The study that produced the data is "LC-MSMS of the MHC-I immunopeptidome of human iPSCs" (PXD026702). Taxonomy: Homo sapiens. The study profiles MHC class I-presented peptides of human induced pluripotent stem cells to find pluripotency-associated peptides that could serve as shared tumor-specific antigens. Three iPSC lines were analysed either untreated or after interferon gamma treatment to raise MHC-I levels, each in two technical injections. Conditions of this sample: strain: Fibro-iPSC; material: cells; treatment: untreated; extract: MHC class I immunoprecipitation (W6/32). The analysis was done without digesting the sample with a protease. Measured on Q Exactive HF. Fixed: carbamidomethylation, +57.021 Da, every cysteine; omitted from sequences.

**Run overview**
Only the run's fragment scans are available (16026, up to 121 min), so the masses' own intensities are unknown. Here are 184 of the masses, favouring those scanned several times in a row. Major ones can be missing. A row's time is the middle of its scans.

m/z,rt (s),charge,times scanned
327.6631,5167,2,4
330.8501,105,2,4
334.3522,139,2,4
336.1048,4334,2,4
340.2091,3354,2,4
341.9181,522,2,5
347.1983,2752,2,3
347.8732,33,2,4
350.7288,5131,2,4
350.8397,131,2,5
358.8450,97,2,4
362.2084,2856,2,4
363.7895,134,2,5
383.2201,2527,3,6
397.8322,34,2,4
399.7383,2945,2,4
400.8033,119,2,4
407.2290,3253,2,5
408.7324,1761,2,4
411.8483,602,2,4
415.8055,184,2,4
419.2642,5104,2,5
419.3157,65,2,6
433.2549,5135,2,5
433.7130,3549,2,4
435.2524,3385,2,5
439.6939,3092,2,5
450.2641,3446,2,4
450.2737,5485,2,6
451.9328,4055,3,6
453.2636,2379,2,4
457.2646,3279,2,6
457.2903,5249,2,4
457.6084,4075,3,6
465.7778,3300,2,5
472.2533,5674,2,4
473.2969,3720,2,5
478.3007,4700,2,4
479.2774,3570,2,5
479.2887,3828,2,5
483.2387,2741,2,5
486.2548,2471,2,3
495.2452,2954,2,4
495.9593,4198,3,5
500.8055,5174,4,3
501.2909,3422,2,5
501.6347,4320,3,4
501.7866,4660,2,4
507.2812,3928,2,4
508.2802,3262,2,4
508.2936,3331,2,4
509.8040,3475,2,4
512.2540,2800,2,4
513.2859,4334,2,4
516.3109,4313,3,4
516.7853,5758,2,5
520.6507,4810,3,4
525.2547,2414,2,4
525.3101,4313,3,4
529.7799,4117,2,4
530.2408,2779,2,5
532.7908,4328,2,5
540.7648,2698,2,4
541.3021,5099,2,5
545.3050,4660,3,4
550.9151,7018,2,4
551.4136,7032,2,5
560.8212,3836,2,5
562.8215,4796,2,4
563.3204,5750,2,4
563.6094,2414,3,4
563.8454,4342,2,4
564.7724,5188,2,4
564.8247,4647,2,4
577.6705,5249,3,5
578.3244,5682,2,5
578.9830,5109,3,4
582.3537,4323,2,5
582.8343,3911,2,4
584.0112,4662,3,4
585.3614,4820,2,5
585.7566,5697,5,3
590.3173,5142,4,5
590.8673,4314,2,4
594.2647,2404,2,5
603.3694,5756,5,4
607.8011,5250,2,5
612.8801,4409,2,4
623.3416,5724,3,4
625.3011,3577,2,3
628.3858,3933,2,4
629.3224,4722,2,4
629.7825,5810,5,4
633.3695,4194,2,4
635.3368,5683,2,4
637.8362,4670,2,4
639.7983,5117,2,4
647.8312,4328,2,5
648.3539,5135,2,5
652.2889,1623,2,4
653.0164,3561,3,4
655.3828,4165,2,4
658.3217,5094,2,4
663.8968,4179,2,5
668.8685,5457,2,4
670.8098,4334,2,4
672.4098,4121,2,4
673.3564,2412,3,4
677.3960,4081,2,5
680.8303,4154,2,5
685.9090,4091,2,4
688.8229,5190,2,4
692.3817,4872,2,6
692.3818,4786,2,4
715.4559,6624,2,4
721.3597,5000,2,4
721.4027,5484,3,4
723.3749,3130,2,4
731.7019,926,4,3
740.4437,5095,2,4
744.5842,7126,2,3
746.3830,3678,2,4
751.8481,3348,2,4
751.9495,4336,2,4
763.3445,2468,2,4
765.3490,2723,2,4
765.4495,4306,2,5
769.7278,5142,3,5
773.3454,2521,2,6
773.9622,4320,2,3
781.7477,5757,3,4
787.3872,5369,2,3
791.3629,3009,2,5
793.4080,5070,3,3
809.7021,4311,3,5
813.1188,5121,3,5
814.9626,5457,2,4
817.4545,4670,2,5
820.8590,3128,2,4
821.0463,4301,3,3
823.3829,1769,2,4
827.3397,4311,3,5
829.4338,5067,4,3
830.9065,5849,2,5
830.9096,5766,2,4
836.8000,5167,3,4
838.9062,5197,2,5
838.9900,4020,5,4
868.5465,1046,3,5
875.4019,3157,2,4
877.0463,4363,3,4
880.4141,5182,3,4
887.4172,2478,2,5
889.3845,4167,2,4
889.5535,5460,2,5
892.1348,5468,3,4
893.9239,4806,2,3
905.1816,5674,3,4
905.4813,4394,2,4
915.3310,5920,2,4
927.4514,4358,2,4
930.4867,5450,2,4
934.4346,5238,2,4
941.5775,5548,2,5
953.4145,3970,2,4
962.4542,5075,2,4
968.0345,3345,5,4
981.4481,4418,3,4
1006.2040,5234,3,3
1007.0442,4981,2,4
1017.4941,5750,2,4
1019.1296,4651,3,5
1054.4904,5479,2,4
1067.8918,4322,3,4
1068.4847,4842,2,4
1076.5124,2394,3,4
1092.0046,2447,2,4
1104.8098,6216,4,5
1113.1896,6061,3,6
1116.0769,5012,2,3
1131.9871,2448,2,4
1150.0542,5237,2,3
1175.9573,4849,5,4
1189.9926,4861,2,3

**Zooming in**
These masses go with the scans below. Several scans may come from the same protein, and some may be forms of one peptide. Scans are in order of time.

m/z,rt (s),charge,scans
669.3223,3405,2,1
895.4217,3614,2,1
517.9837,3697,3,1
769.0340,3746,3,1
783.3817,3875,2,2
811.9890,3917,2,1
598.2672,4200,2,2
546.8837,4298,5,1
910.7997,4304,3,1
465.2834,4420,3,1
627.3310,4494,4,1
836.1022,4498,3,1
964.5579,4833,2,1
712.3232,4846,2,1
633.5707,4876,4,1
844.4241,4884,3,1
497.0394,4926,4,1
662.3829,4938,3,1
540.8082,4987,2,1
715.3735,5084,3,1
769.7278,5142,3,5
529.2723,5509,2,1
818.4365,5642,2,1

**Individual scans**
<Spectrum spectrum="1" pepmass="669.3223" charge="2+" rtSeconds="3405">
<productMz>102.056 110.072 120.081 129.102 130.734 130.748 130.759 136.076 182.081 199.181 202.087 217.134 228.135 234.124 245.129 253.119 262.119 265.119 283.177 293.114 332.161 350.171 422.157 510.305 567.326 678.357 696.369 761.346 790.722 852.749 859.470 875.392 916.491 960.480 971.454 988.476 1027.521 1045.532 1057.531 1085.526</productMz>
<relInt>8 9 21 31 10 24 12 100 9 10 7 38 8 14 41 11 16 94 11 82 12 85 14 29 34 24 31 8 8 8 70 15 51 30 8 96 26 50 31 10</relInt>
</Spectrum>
Fragment annotation:
y2 253.119
y3 350.171
y8 859.470
y9 916.491
y10 1045.532
b2 293.114
b3 422.157
b7 761.346
b8 875.392
b9 988.476
b10 1085.526
y3-18 332.161
y10-18 1027.521
b9-17 971.454
a2 265.119
a9 960.480
a10 1057.531
internal PF-28 217.134
internal NL 228.135
internal PF 245.129
internal PGK 283.177
internal PGKNL 510.305
imm. E 102.056
imm. F 120.081
imm. Y 136.076
Rank 1: YEEGPGKNLPFS [very strong, 99%]

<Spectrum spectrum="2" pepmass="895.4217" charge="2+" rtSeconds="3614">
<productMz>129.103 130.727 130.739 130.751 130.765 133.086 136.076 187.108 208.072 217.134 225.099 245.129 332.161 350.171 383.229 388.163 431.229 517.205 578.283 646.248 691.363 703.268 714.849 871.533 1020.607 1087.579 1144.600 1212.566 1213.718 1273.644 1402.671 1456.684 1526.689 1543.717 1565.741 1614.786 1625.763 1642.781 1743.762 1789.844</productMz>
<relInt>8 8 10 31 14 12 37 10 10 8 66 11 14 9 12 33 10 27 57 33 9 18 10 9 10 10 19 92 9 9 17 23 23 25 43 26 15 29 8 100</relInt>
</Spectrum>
Fragment annotation:
y5 578.283
y6 691.363
y10 1087.579
y11 1144.600
y12 1273.644
y14 1565.741
b2 225.099
b3 388.163
b4 517.205
b5 646.248
b6 703.268
b11 1212.566
b13 1456.684
b14 1543.717
b15 1642.781
b14-17 1526.689
b15-17 1625.763
a15 1614.786
parent 1789.844
internal SV 187.108
internal PF-28 217.134
internal PF 245.129
internal PFS 332.161
internal PFSV 431.229
imm. Y 136.076
Rank 1: SHYEEGPGKNLPFSVE [very strong, 99%]

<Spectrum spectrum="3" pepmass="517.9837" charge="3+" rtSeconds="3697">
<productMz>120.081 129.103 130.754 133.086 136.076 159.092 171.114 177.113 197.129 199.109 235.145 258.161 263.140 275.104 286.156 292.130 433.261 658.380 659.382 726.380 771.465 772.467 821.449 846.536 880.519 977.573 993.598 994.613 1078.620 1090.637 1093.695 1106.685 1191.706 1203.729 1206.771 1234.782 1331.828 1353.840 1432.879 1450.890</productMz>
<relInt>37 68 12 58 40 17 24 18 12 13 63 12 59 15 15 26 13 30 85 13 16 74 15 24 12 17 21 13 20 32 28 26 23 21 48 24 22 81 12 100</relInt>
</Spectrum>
Fragment annotation:
y8 994.613
y9 1093.695
y10 1206.771
y11 1353.840
y12 1450.890
b2 199.109
b9 1078.620
b10 1191.706
b12 1432.879
a2 171.114
imm. F 120.081
Rank 1: TPFLVVRHQLLKT [very strong, 99%]

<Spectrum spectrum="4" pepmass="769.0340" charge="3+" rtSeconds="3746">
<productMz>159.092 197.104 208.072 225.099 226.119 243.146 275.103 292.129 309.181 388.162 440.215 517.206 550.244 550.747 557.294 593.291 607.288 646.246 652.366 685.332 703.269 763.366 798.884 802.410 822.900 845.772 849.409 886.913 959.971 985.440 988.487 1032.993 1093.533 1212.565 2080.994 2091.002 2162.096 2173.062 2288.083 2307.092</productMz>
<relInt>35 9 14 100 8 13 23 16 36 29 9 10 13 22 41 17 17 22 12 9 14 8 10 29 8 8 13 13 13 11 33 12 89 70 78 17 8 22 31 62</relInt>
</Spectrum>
Relative to scan 2, this peptide measures about 515.25 Da heavier. The peaks in common include that scan's b2, b3, b4, b5, b6 and b11. Moved by the same mass: that scan's y5 to 1093.533 (y9 here), y14 to 2080.994 (y18 here).
Fragment annotation:
y2 292.129
y7 849.409
y9 1093.533
y18 2080.994
b2 225.099
b3 388.162
b4 517.206
b5 646.246
b6 703.269
b9 985.440
b10^2 550.244
b11 1212.565
a2 197.104
parent-17^3 763.366
internal KN 243.146
imm. W 159.092
Rank 1: SHYEEGPGKNLPFSVENKWS [very strong, 99%]

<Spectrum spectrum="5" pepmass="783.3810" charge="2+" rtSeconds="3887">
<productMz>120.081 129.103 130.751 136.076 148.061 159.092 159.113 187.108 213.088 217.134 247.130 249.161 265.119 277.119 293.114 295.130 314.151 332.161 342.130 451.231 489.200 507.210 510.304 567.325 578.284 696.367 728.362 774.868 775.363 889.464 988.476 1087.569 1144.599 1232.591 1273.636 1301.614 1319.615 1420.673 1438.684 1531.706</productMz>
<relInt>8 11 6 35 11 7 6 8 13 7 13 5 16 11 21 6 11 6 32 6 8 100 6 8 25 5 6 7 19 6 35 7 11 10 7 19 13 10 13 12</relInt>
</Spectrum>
Against scan 2, this peptide measures about 224.08 Da lighter. Recurring here: scan 2's y5, y10, y11 and y12. Moved by the same mass: scan 2's b11 to 988.476 (b9 here), b13 to 1232.591 (b11 here), b14 to 1319.615 (b12 here).
Fragment annotation:
y1 148.061
y2 247.130
y5 578.284
y10 1087.569
y11 1144.599
y12 1273.636
b2 293.114
b9 988.476
b11 1232.591
b12 1319.615
b12-18 1301.614
a2 265.119
parent-17^2 774.868
internal SV-28 159.113
internal SV 187.108
internal PFS-18 314.151
internal PFS 332.161
internal PGKNL 510.304
imm. F 120.081
imm. Y 136.076
Rank 1: YEEGPGKNLPFSVE [very strong, 99%]

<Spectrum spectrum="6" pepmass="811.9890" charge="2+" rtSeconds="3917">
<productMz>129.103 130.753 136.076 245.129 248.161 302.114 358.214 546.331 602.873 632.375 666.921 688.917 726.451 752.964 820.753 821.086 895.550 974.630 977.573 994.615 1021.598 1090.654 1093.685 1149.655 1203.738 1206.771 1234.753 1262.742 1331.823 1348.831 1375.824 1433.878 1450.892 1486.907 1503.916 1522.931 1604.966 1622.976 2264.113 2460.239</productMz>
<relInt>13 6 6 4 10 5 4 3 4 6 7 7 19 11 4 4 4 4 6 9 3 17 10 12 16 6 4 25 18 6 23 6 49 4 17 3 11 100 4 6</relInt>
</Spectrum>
Compared with scan 3, this peptide measures about 71.03 Da heavier. Recurring here: scan 3's y8, y9, y10 and y12. Shifted by that mass: that scan's b9 to 1149.655 (b10 here), b10 to 1262.742 (b11 here), b12 to 1503.916 (b13 here).
Fragment annotation:
y2 248.161
y7 895.550
y8 994.615
y9 1093.685
y10 1206.771
y12 1450.892
b9 1021.598
b10 1149.655
b11 1262.742
b12 1375.824
b13 1503.916
y12-17 1433.878
a11 1234.753
parent 1622.976
internal PFL 358.214
Rank 1: ATPFLVVRHQLLKT [very strong, 99%]

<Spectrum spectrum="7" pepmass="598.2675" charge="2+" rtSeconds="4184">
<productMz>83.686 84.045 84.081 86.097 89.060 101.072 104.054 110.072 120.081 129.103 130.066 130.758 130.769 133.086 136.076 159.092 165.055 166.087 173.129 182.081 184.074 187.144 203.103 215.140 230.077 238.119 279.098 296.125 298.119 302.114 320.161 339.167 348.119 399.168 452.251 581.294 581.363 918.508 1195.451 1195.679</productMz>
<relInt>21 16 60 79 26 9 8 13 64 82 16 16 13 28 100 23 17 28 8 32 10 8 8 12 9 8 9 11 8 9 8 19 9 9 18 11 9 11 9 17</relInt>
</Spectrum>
Fragment annotation:
y1 182.081
y2 296.125
y2-17 279.098
b3-18 238.119
b4-18 339.167
b5-18 452.251
b6-18 581.294
imm. E-18 84.045
imm. L/I 86.097
imm. Y 136.076
imm. W 159.092
Rank 1: TGPTLEWDNY [weak, 60%]; anything else [weak, 40%]

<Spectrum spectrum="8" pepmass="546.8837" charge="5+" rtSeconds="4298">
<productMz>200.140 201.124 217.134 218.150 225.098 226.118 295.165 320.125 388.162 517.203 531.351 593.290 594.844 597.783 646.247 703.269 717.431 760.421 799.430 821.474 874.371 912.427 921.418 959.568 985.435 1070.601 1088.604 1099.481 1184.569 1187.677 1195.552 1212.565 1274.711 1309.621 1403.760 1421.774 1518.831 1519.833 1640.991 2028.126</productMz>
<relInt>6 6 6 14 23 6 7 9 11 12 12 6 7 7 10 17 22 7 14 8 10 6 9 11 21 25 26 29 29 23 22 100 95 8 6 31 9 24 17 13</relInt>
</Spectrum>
Relative to scan 4, this peptide measures about 425.30 Da heavier. The peaks in common include scan 4's b2, b3, b4, b5, b6, b9 and b11. Shifted by that mass: scan 4's y2 to 717.431 (y6 here), y7 to 1274.711 (y11 here), y9 to 1518.831 (y13 here).
Fragment annotation:
y2 218.150
y5 531.351
y6 717.431
y8 959.568
y9 1088.604
y10 1187.677
y11 1274.711
y12 1421.774
y13 1518.831
y18 2028.126
b2 225.098
b3 388.162
b4 517.203
b5 646.247
b6 703.269
b9 985.435
b10 1099.481
b11 1212.565
b12 1309.621
y2-18 200.140
y2-17 201.124
y9-18 1070.601
y12-18 1403.760
b11-18^2 597.783
a11 1184.569
Rank 1: SHYEEGPGKNLPFSVENKWSLLAK [very strong, 99%]

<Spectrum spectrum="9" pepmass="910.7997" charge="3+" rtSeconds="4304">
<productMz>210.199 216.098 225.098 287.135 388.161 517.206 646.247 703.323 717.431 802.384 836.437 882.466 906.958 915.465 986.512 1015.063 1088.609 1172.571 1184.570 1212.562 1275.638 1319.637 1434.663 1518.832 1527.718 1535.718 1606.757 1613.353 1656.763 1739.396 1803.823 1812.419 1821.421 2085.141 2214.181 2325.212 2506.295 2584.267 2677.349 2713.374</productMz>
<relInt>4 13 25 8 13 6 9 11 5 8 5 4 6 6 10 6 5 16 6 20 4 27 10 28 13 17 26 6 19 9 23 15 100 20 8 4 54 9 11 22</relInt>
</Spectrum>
Same neutral mass as scan 8, at another charge and at about the same time. The peaks in common include that scan's b2, b3, b4, b5, b11, y6, y9 and y13.
Fragment annotation:
y6 717.431
y9 1088.609
y13 1518.832
y19 2085.141
y20 2214.181
y22 2506.295
b2 225.098
b3 388.161
b4 517.206
b5 646.247
b11 1212.562
b23 2584.267
y21-18 2325.212
a11 1184.570
Rank 1: SHYEEGPGKNLPFSVENKWSLLAK [strong, 90%]

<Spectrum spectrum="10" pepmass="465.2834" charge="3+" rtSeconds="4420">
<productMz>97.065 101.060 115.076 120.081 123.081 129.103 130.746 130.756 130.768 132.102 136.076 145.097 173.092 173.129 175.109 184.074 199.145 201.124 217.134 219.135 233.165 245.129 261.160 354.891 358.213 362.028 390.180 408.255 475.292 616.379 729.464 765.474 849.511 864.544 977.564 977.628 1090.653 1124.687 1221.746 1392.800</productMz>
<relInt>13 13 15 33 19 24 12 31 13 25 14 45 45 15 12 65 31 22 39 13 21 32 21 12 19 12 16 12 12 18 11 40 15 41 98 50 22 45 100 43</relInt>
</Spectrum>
Relative to scan 6, this peptide measures about 229.14 Da lighter. Shifted by that mass: that scan's y8 to 765.474 (y6 here), y9 to 864.544 (y7 here), y10 to 977.628 (y8 here), y12 to 1221.746 (y10 here).
Fragment annotation:
y1 132.102
y6 765.474
y7 864.544
y8 977.628
y9 1124.687
y10 1221.746
b2 173.092
a2 145.097
internal PFL 358.213
imm. F 120.081
Rank 1: ATPFLVVRHQLL [very strong, 99%]

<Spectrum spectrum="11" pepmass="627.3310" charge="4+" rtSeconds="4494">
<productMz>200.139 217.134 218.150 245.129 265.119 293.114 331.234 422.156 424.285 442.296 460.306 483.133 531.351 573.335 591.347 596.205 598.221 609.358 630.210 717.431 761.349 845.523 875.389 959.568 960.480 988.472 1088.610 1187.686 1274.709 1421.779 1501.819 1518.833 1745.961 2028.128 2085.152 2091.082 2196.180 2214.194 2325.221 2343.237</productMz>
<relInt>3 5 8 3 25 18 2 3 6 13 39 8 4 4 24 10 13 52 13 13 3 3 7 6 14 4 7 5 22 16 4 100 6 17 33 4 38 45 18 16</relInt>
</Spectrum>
Against scan 9, this peptide measures about 224.08 Da lighter. Recurring here: that scan's y6, y9, y13, y19 and y20. Moved by the same mass: that scan's b5 to 422.156 (b3 here), b11 to 988.472 (b9 here).
Fragment annotation:
y2 218.150
y3 331.234
y5 531.351
y6 717.431
y7 845.523
y8 959.568
y9 1088.610
y10 1187.686
y11 1274.709
y12 1421.779
y13 1518.833
y15 1745.961
y18 2028.128
y19 2085.152
y20 2214.194
y21 2343.237
b2 293.114
b3 422.156
b7 761.349
b8 875.389
b9 988.472
y2-18 200.139
y13-17 1501.819
y20-18 2196.180
y21-18 2325.221
a2 265.119
a9 960.480
internal PF-28 217.134
internal PF 245.129
Rank 1: YEEGPGKNLPFSVENKWSLLAK [very strong, 99%]

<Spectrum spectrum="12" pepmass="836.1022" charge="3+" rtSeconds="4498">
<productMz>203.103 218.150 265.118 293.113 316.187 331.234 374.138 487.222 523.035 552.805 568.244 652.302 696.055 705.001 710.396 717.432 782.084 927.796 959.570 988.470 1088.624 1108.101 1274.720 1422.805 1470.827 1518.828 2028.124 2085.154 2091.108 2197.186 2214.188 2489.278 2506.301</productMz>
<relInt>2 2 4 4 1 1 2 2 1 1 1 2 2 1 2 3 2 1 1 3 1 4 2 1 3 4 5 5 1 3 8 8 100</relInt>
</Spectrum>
The same neutral mass as scan 11, at another charge and at about the same time. Shared peaks include that scan's y6, y8, y9, y11, y13, y18, y19 and y20.
Fragment annotation:
y2 218.150
y3 331.234
y6 717.432
y8 959.570
y9 1088.624
y11 1274.720
y13 1518.828
y18 2028.124
y19 2085.154
y20 2214.188
b2 293.113
b9 988.470
y20-17 2197.186
a2 265.118
parent 2506.301
Rank 1: YEEGPGKNLPFSVENKWSLLAK [strong, 90%]

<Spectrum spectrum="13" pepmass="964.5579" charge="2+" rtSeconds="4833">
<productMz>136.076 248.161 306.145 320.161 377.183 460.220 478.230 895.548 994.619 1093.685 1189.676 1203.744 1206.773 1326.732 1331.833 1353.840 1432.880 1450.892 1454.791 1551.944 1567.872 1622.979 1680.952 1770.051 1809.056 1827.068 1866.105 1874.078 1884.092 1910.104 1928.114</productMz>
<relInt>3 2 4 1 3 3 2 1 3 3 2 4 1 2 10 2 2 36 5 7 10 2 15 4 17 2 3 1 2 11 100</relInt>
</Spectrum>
Compared with scan 6, the neutral mass is about 305.14 Da heavier. Recurring here: that scan's y2, y7, y8, y9, y10 and y12. Moved by the same mass: that scan's b9 to 1326.732 (b12 here), b10 to 1454.791 (b13 here), b11 to 1567.872 (b14 here), b12 to 1680.952 (b15 here), b13 to 1809.056 (b16 here).
Fragment annotation:
y2 248.161
y7 895.548
y8 994.619
y9 1093.685
y10 1206.773
y11 1353.840
y12 1450.892
y13 1551.944
y14 1622.979
y15 1770.051
b3 306.145
b4 377.183
b5 478.230
b11 1189.676
b12 1326.732
b13 1454.791
b14 1567.872
b15 1680.952
b16 1809.056
y12-18 1432.880
b5-18 460.220
parent 1928.114
internal FAT 320.161
Rank 1: SAFATPFLVVRHQLLKT [very strong, 99%]

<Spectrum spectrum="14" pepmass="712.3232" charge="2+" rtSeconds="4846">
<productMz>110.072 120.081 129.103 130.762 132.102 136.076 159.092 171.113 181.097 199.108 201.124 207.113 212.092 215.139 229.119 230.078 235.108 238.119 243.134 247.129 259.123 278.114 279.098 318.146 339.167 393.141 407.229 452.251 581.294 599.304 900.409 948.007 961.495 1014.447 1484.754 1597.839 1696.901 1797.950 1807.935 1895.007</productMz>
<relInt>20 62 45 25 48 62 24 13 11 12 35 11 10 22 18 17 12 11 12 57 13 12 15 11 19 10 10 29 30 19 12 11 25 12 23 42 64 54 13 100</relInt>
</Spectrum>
Fragment annotation:
y1 132.102
y2 247.129
b6 599.304
b8 900.409
b9 1014.447
y2-18 229.119
b3-18 238.119
b4-18 339.167
b5-18 452.251
b6-18 581.294
internal DNY 393.141
imm. Y 136.076
imm. W 159.092
Rank 1: TGPTLEWDNYDL [strong, 90%]
Likely interfering peptide: LEPTVIDEVRTGTYRQLF, charge 3, m/z 713.05; its peaks: b2 243.134, y3 407.229, y12 1484.754, y13 1597.839, y14 1696.901, y15 1797.950, y16 1895.007

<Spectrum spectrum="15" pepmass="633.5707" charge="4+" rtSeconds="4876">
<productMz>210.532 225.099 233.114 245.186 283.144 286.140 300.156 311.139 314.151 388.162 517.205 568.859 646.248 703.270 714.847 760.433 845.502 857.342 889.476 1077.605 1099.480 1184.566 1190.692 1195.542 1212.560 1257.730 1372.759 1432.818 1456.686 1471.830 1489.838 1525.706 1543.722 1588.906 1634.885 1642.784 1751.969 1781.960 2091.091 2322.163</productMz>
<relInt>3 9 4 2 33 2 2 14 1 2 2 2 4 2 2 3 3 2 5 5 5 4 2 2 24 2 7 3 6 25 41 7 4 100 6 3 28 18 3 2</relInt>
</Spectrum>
Against scan 9, the neutral mass is about 199.12 Da lighter. The peaks in common include that scan's b2, b3, b4, b5 and b11. Moved by the same mass: that scan's y9 to 889.476 (y7 here).
Fragment annotation:
y2 245.186
y6 760.433
y7 889.476
b2 225.099
b3 388.162
b4 517.205
b5 646.248
b6 703.270
b8 857.342
b10 1099.480
b11 1212.560
b13 1456.686
b14 1543.722
b15 1642.784
b11-17 1195.542
b14-18 1525.706
a11 1184.566
Rank 1: SHYEEGPGKNLPFSVENKWSLL [very strong, 99%]

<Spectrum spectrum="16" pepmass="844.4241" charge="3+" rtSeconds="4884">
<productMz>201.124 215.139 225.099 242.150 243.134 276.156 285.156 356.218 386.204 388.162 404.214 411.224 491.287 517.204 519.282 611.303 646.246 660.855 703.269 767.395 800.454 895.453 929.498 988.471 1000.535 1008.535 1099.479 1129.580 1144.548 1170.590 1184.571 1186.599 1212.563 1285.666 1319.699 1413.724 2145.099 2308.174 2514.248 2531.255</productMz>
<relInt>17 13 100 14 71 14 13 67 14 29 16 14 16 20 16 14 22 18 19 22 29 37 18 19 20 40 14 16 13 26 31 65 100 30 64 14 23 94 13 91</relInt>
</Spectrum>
The same neutral mass as scan 15, in a different charge state and at about the same time. Shared peaks include that scan's b2, b3, b4, b5, b6, b10 and b11.
Fragment annotation:
y11 1319.699
b2 225.099
b3 388.162
b4 517.204
b5 646.246
b6 703.269
b10 1099.479
b11 1212.563
a11 1184.571
parent 2531.255
Rank 1: SHYEEGPGKNLPFSVENKWSLL [strong, 90%]
Likely interfering peptide: IEIYPLAEAEGVQISG, charge 2, m/z 844.94; its peaks: b2 243.134, y3 276.156, b3 356.218, y4 404.214, b4 519.282, b7 800.454, b8 929.498, b9 1000.535, b10 1129.580, b11 1186.599, b12 1285.666, b13 1413.724

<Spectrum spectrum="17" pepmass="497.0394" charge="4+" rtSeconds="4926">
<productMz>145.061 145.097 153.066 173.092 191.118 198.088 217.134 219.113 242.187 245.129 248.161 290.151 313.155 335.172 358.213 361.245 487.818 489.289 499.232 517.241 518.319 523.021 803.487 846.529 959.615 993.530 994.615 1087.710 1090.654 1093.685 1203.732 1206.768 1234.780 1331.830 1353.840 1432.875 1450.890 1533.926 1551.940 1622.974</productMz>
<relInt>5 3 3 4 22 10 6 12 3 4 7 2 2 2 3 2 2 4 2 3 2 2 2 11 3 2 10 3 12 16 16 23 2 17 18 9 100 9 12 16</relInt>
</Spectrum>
Against scan 13, the neutral mass is about 57.03 Da heavier. Recurring here: that scan's y2, y8, y9, y10, y11, y12, y13 and y14.
Fragment annotation:
y2 248.161
y3 361.245
y8 994.615
y9 1093.685
y10 1206.768
y11 1353.840
y12 1450.890
y13 1551.940
y14 1622.974
b2 145.061
y12-18 1432.875
y13-18 1533.926
b3-18 198.088
b6-18 517.241
internal AT-28 145.097
internal AT 173.092
internal AF-28 191.118
internal PF-28 217.134
internal AF 219.113
internal LK 242.187
internal PF 245.129
internal AFA 290.151
internal PFL 358.213
Rank 1: GSAFATPFLVVRHQLLKT [very strong, 99%]

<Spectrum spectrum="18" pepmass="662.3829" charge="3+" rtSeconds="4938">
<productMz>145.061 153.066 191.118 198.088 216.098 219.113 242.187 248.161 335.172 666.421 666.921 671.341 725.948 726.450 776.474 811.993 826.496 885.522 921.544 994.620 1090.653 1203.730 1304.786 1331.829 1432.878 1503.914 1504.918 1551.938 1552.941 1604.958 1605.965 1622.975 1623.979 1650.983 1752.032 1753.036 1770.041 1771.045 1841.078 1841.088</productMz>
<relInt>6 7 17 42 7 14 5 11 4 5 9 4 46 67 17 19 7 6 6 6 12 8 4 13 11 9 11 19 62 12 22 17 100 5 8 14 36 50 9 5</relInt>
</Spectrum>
The same neutral mass as scan 17, in a different charge state and at about the same time. The peaks in common include that scan's b2, y2, y8, y13 and y14.
Fragment annotation:
y2 248.161
y8 994.620
y12^2 725.948
y13 1551.938
y13^2 776.474
y14 1622.975
y14^2 811.993
y15 1770.041
y15^2 885.522
y16 1841.078
b2 145.061
b3 216.098
y12-18 1432.878
y14-18 1604.958
y15-18 1752.032
b3-18 198.088
internal AF-28 191.118
internal AF 219.113
internal LK 242.187
y12^2 M+1 726.450
y14-18 M+1 1605.965
y15-18 M+1 1753.036
y15 M+1 1771.045
Rank 1: GSAFATPFLVVRHQLLKT [strong, 90%]

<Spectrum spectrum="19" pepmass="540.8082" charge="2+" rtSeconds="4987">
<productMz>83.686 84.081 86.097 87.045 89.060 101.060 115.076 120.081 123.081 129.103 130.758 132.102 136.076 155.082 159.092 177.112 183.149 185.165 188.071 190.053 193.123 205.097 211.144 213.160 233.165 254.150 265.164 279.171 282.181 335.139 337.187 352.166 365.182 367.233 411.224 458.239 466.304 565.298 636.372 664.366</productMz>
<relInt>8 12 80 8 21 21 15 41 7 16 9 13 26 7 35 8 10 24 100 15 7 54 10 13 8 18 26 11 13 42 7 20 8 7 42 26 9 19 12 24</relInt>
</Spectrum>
Fragment annotation:
y1 205.097
y4 458.239
b2 213.160
a2 185.165
internal PGV 254.150
internal PLA 282.181
internal PLAE 411.224
internal PLAEPG 565.298
imm. L/I 86.097
imm. W 159.092
Rank 1: LVPLAEPGVW [strong, 90%]

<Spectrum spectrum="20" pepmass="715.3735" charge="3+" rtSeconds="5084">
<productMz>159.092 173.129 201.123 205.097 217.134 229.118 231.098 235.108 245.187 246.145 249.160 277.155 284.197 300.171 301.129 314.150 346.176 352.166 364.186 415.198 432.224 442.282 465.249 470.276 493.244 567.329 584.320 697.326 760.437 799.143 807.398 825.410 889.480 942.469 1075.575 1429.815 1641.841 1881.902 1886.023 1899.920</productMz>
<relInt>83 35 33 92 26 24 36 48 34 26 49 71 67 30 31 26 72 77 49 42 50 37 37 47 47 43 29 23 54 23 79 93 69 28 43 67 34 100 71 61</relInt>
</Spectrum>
Compared with scan 15, this peptide measures about 387.16 Da lighter. Shared peaks include scan 15's y2, y6 and y7. Shifted by that mass: scan 15's b11 to 825.410 (b8 here).
Fragment annotation:
y2 245.187
y6 760.437
y7 889.480
y9 1075.575
y17 1886.023
b8 825.410
b17 1899.920
b8-18 807.398
b17-18 1881.902
a2 231.098
imm. W 159.092
Rank 1: EEGPGKNLPFSVENKWSLL [strong, 90%]

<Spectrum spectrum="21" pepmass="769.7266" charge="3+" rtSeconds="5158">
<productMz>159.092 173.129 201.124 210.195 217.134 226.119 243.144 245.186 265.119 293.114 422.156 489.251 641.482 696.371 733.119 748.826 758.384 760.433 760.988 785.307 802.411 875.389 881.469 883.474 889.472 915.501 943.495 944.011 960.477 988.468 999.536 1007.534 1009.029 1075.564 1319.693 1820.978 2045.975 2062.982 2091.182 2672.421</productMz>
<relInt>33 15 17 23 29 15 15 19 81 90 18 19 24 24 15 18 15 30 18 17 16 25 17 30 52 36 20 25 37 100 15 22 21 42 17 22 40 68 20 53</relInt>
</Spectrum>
Against scan 20, this peptide measures about 163.06 Da heavier. Recurring here: scan 20's y2, y6, y7 and y9. Moved by the same mass: scan 20's b8 to 988.468 (b9 here), b17 to 2062.982 (b18 here).
Fragment annotation:
y2 245.186
y6 760.433
y7 889.472
y9 1075.564
y11 1319.693
y17^2 943.495
b2 293.114
b3 422.156
b8 875.389
b9 988.468
b18 2062.982
y18-17^2 999.536
b18-17 2045.975
a2 265.119
a9 960.477
internal SL-28 173.129
internal SL 201.124
internal KN 243.144
imm. W 159.092
Rank 1: YEEGPGKNLPFSVENKWSLL [strong, 90%]

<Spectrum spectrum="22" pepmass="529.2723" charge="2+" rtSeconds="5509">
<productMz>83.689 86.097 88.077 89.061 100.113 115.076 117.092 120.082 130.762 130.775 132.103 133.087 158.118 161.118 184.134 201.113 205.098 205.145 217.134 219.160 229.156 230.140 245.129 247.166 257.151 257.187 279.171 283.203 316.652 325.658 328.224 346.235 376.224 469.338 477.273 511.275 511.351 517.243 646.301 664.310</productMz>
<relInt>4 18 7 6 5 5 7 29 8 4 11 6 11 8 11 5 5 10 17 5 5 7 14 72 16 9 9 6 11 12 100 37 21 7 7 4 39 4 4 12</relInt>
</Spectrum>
Fragment annotation:
y1 132.103
y2 279.171
y3 376.224
y4 477.273
b2 205.098
b7-18 664.310
imm. L/I 86.097
imm. F 120.082
Rank 1: FGSAFATPFL [very strong, 99%]

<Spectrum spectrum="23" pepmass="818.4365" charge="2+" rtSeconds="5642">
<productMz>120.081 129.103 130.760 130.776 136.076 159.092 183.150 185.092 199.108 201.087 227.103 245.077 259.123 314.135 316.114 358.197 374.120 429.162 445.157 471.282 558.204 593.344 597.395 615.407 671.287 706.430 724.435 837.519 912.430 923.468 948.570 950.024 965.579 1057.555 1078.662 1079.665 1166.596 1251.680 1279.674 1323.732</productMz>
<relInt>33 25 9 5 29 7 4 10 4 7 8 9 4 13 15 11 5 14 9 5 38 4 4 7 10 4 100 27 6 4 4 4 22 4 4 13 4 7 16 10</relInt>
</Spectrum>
Fragment annotation:
y3 358.197
y4 471.282
y6 724.435
y7 837.519
y8 965.579
y9 1078.662
b2 185.092
b3 314.135
b4 429.162
b5 558.204
b6 671.287
b8 912.430
y6-18 706.430
internal PE-28 199.108
internal AE 201.087
internal PE 227.103
internal ED 245.077
internal AED 316.114
internal EDE 374.120
internal AEDE 445.157
internal PRLPE 593.344
Rank 1: (ac)-AAEDELQLPRLPEL [very strong, 99%]

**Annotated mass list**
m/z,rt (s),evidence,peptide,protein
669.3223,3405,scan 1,YEEGPGKNLPFS,COX7C
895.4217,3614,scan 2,SHYEEGPGKNLPFSVE,COX7C
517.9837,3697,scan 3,TPFLVVRHQLLKT,COX7C
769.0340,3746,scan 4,SHYEEGPGKNLPFSVENKWS,COX7C
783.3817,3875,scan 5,YEEGPGKNLPFSVE,COX7C
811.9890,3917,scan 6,ATPFLVVRHQLLKT,COX7C
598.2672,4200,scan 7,TGPTLEWDNY (uncertain),"RGPD1 (or a close relative), if the peptide is right"
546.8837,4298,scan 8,SHYEEGPGKNLPFSVENKWSLLAK,COX7C
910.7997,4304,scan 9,SHYEEGPGKNLPFSVENKWSLLAK,COX7C
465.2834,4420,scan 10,ATPFLVVRHQLL,COX7C
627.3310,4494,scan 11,YEEGPGKNLPFSVENKWSLLAK,COX7C
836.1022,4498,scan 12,YEEGPGKNLPFSVENKWSLLAK,COX7C
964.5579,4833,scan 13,SAFATPFLVVRHQLLKT,COX7C
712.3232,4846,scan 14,TGPTLEWDNYDL,RGPD1 (or a close relative)
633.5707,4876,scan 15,SHYEEGPGKNLPFSVENKWSLL,COX7C
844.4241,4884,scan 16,SHYEEGPGKNLPFSVENKWSLL,COX7C
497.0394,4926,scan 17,GSAFATPFLVVRHQLLKT,COX7C
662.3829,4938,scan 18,GSAFATPFLVVRHQLLKT,COX7C
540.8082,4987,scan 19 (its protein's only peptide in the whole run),LVPLAEPGVW,LRP10 (rests on one peptide)
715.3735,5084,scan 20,EEGPGKNLPFSVENKWSLL,COX7C
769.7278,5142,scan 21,YEEGPGKNLPFSVENKWSLL,COX7C
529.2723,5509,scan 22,FGSAFATPFL,COX7C
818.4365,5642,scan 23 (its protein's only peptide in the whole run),(ac)-AAEDELQLPRLPEL,IGBP1 (rests on one peptide)

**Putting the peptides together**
- Scans 1, 2, 3, 4, 5, 6, 8, 9, 10, 11, 12, 13, 15, 16, 17, 18, 20, 21 and 22: 15 peptides of Cytochrome c oxidase subunit 7C, mitochondrial (COX7C, P15954). These scans cover residues 17-40 and 45-63 of its 63 residues.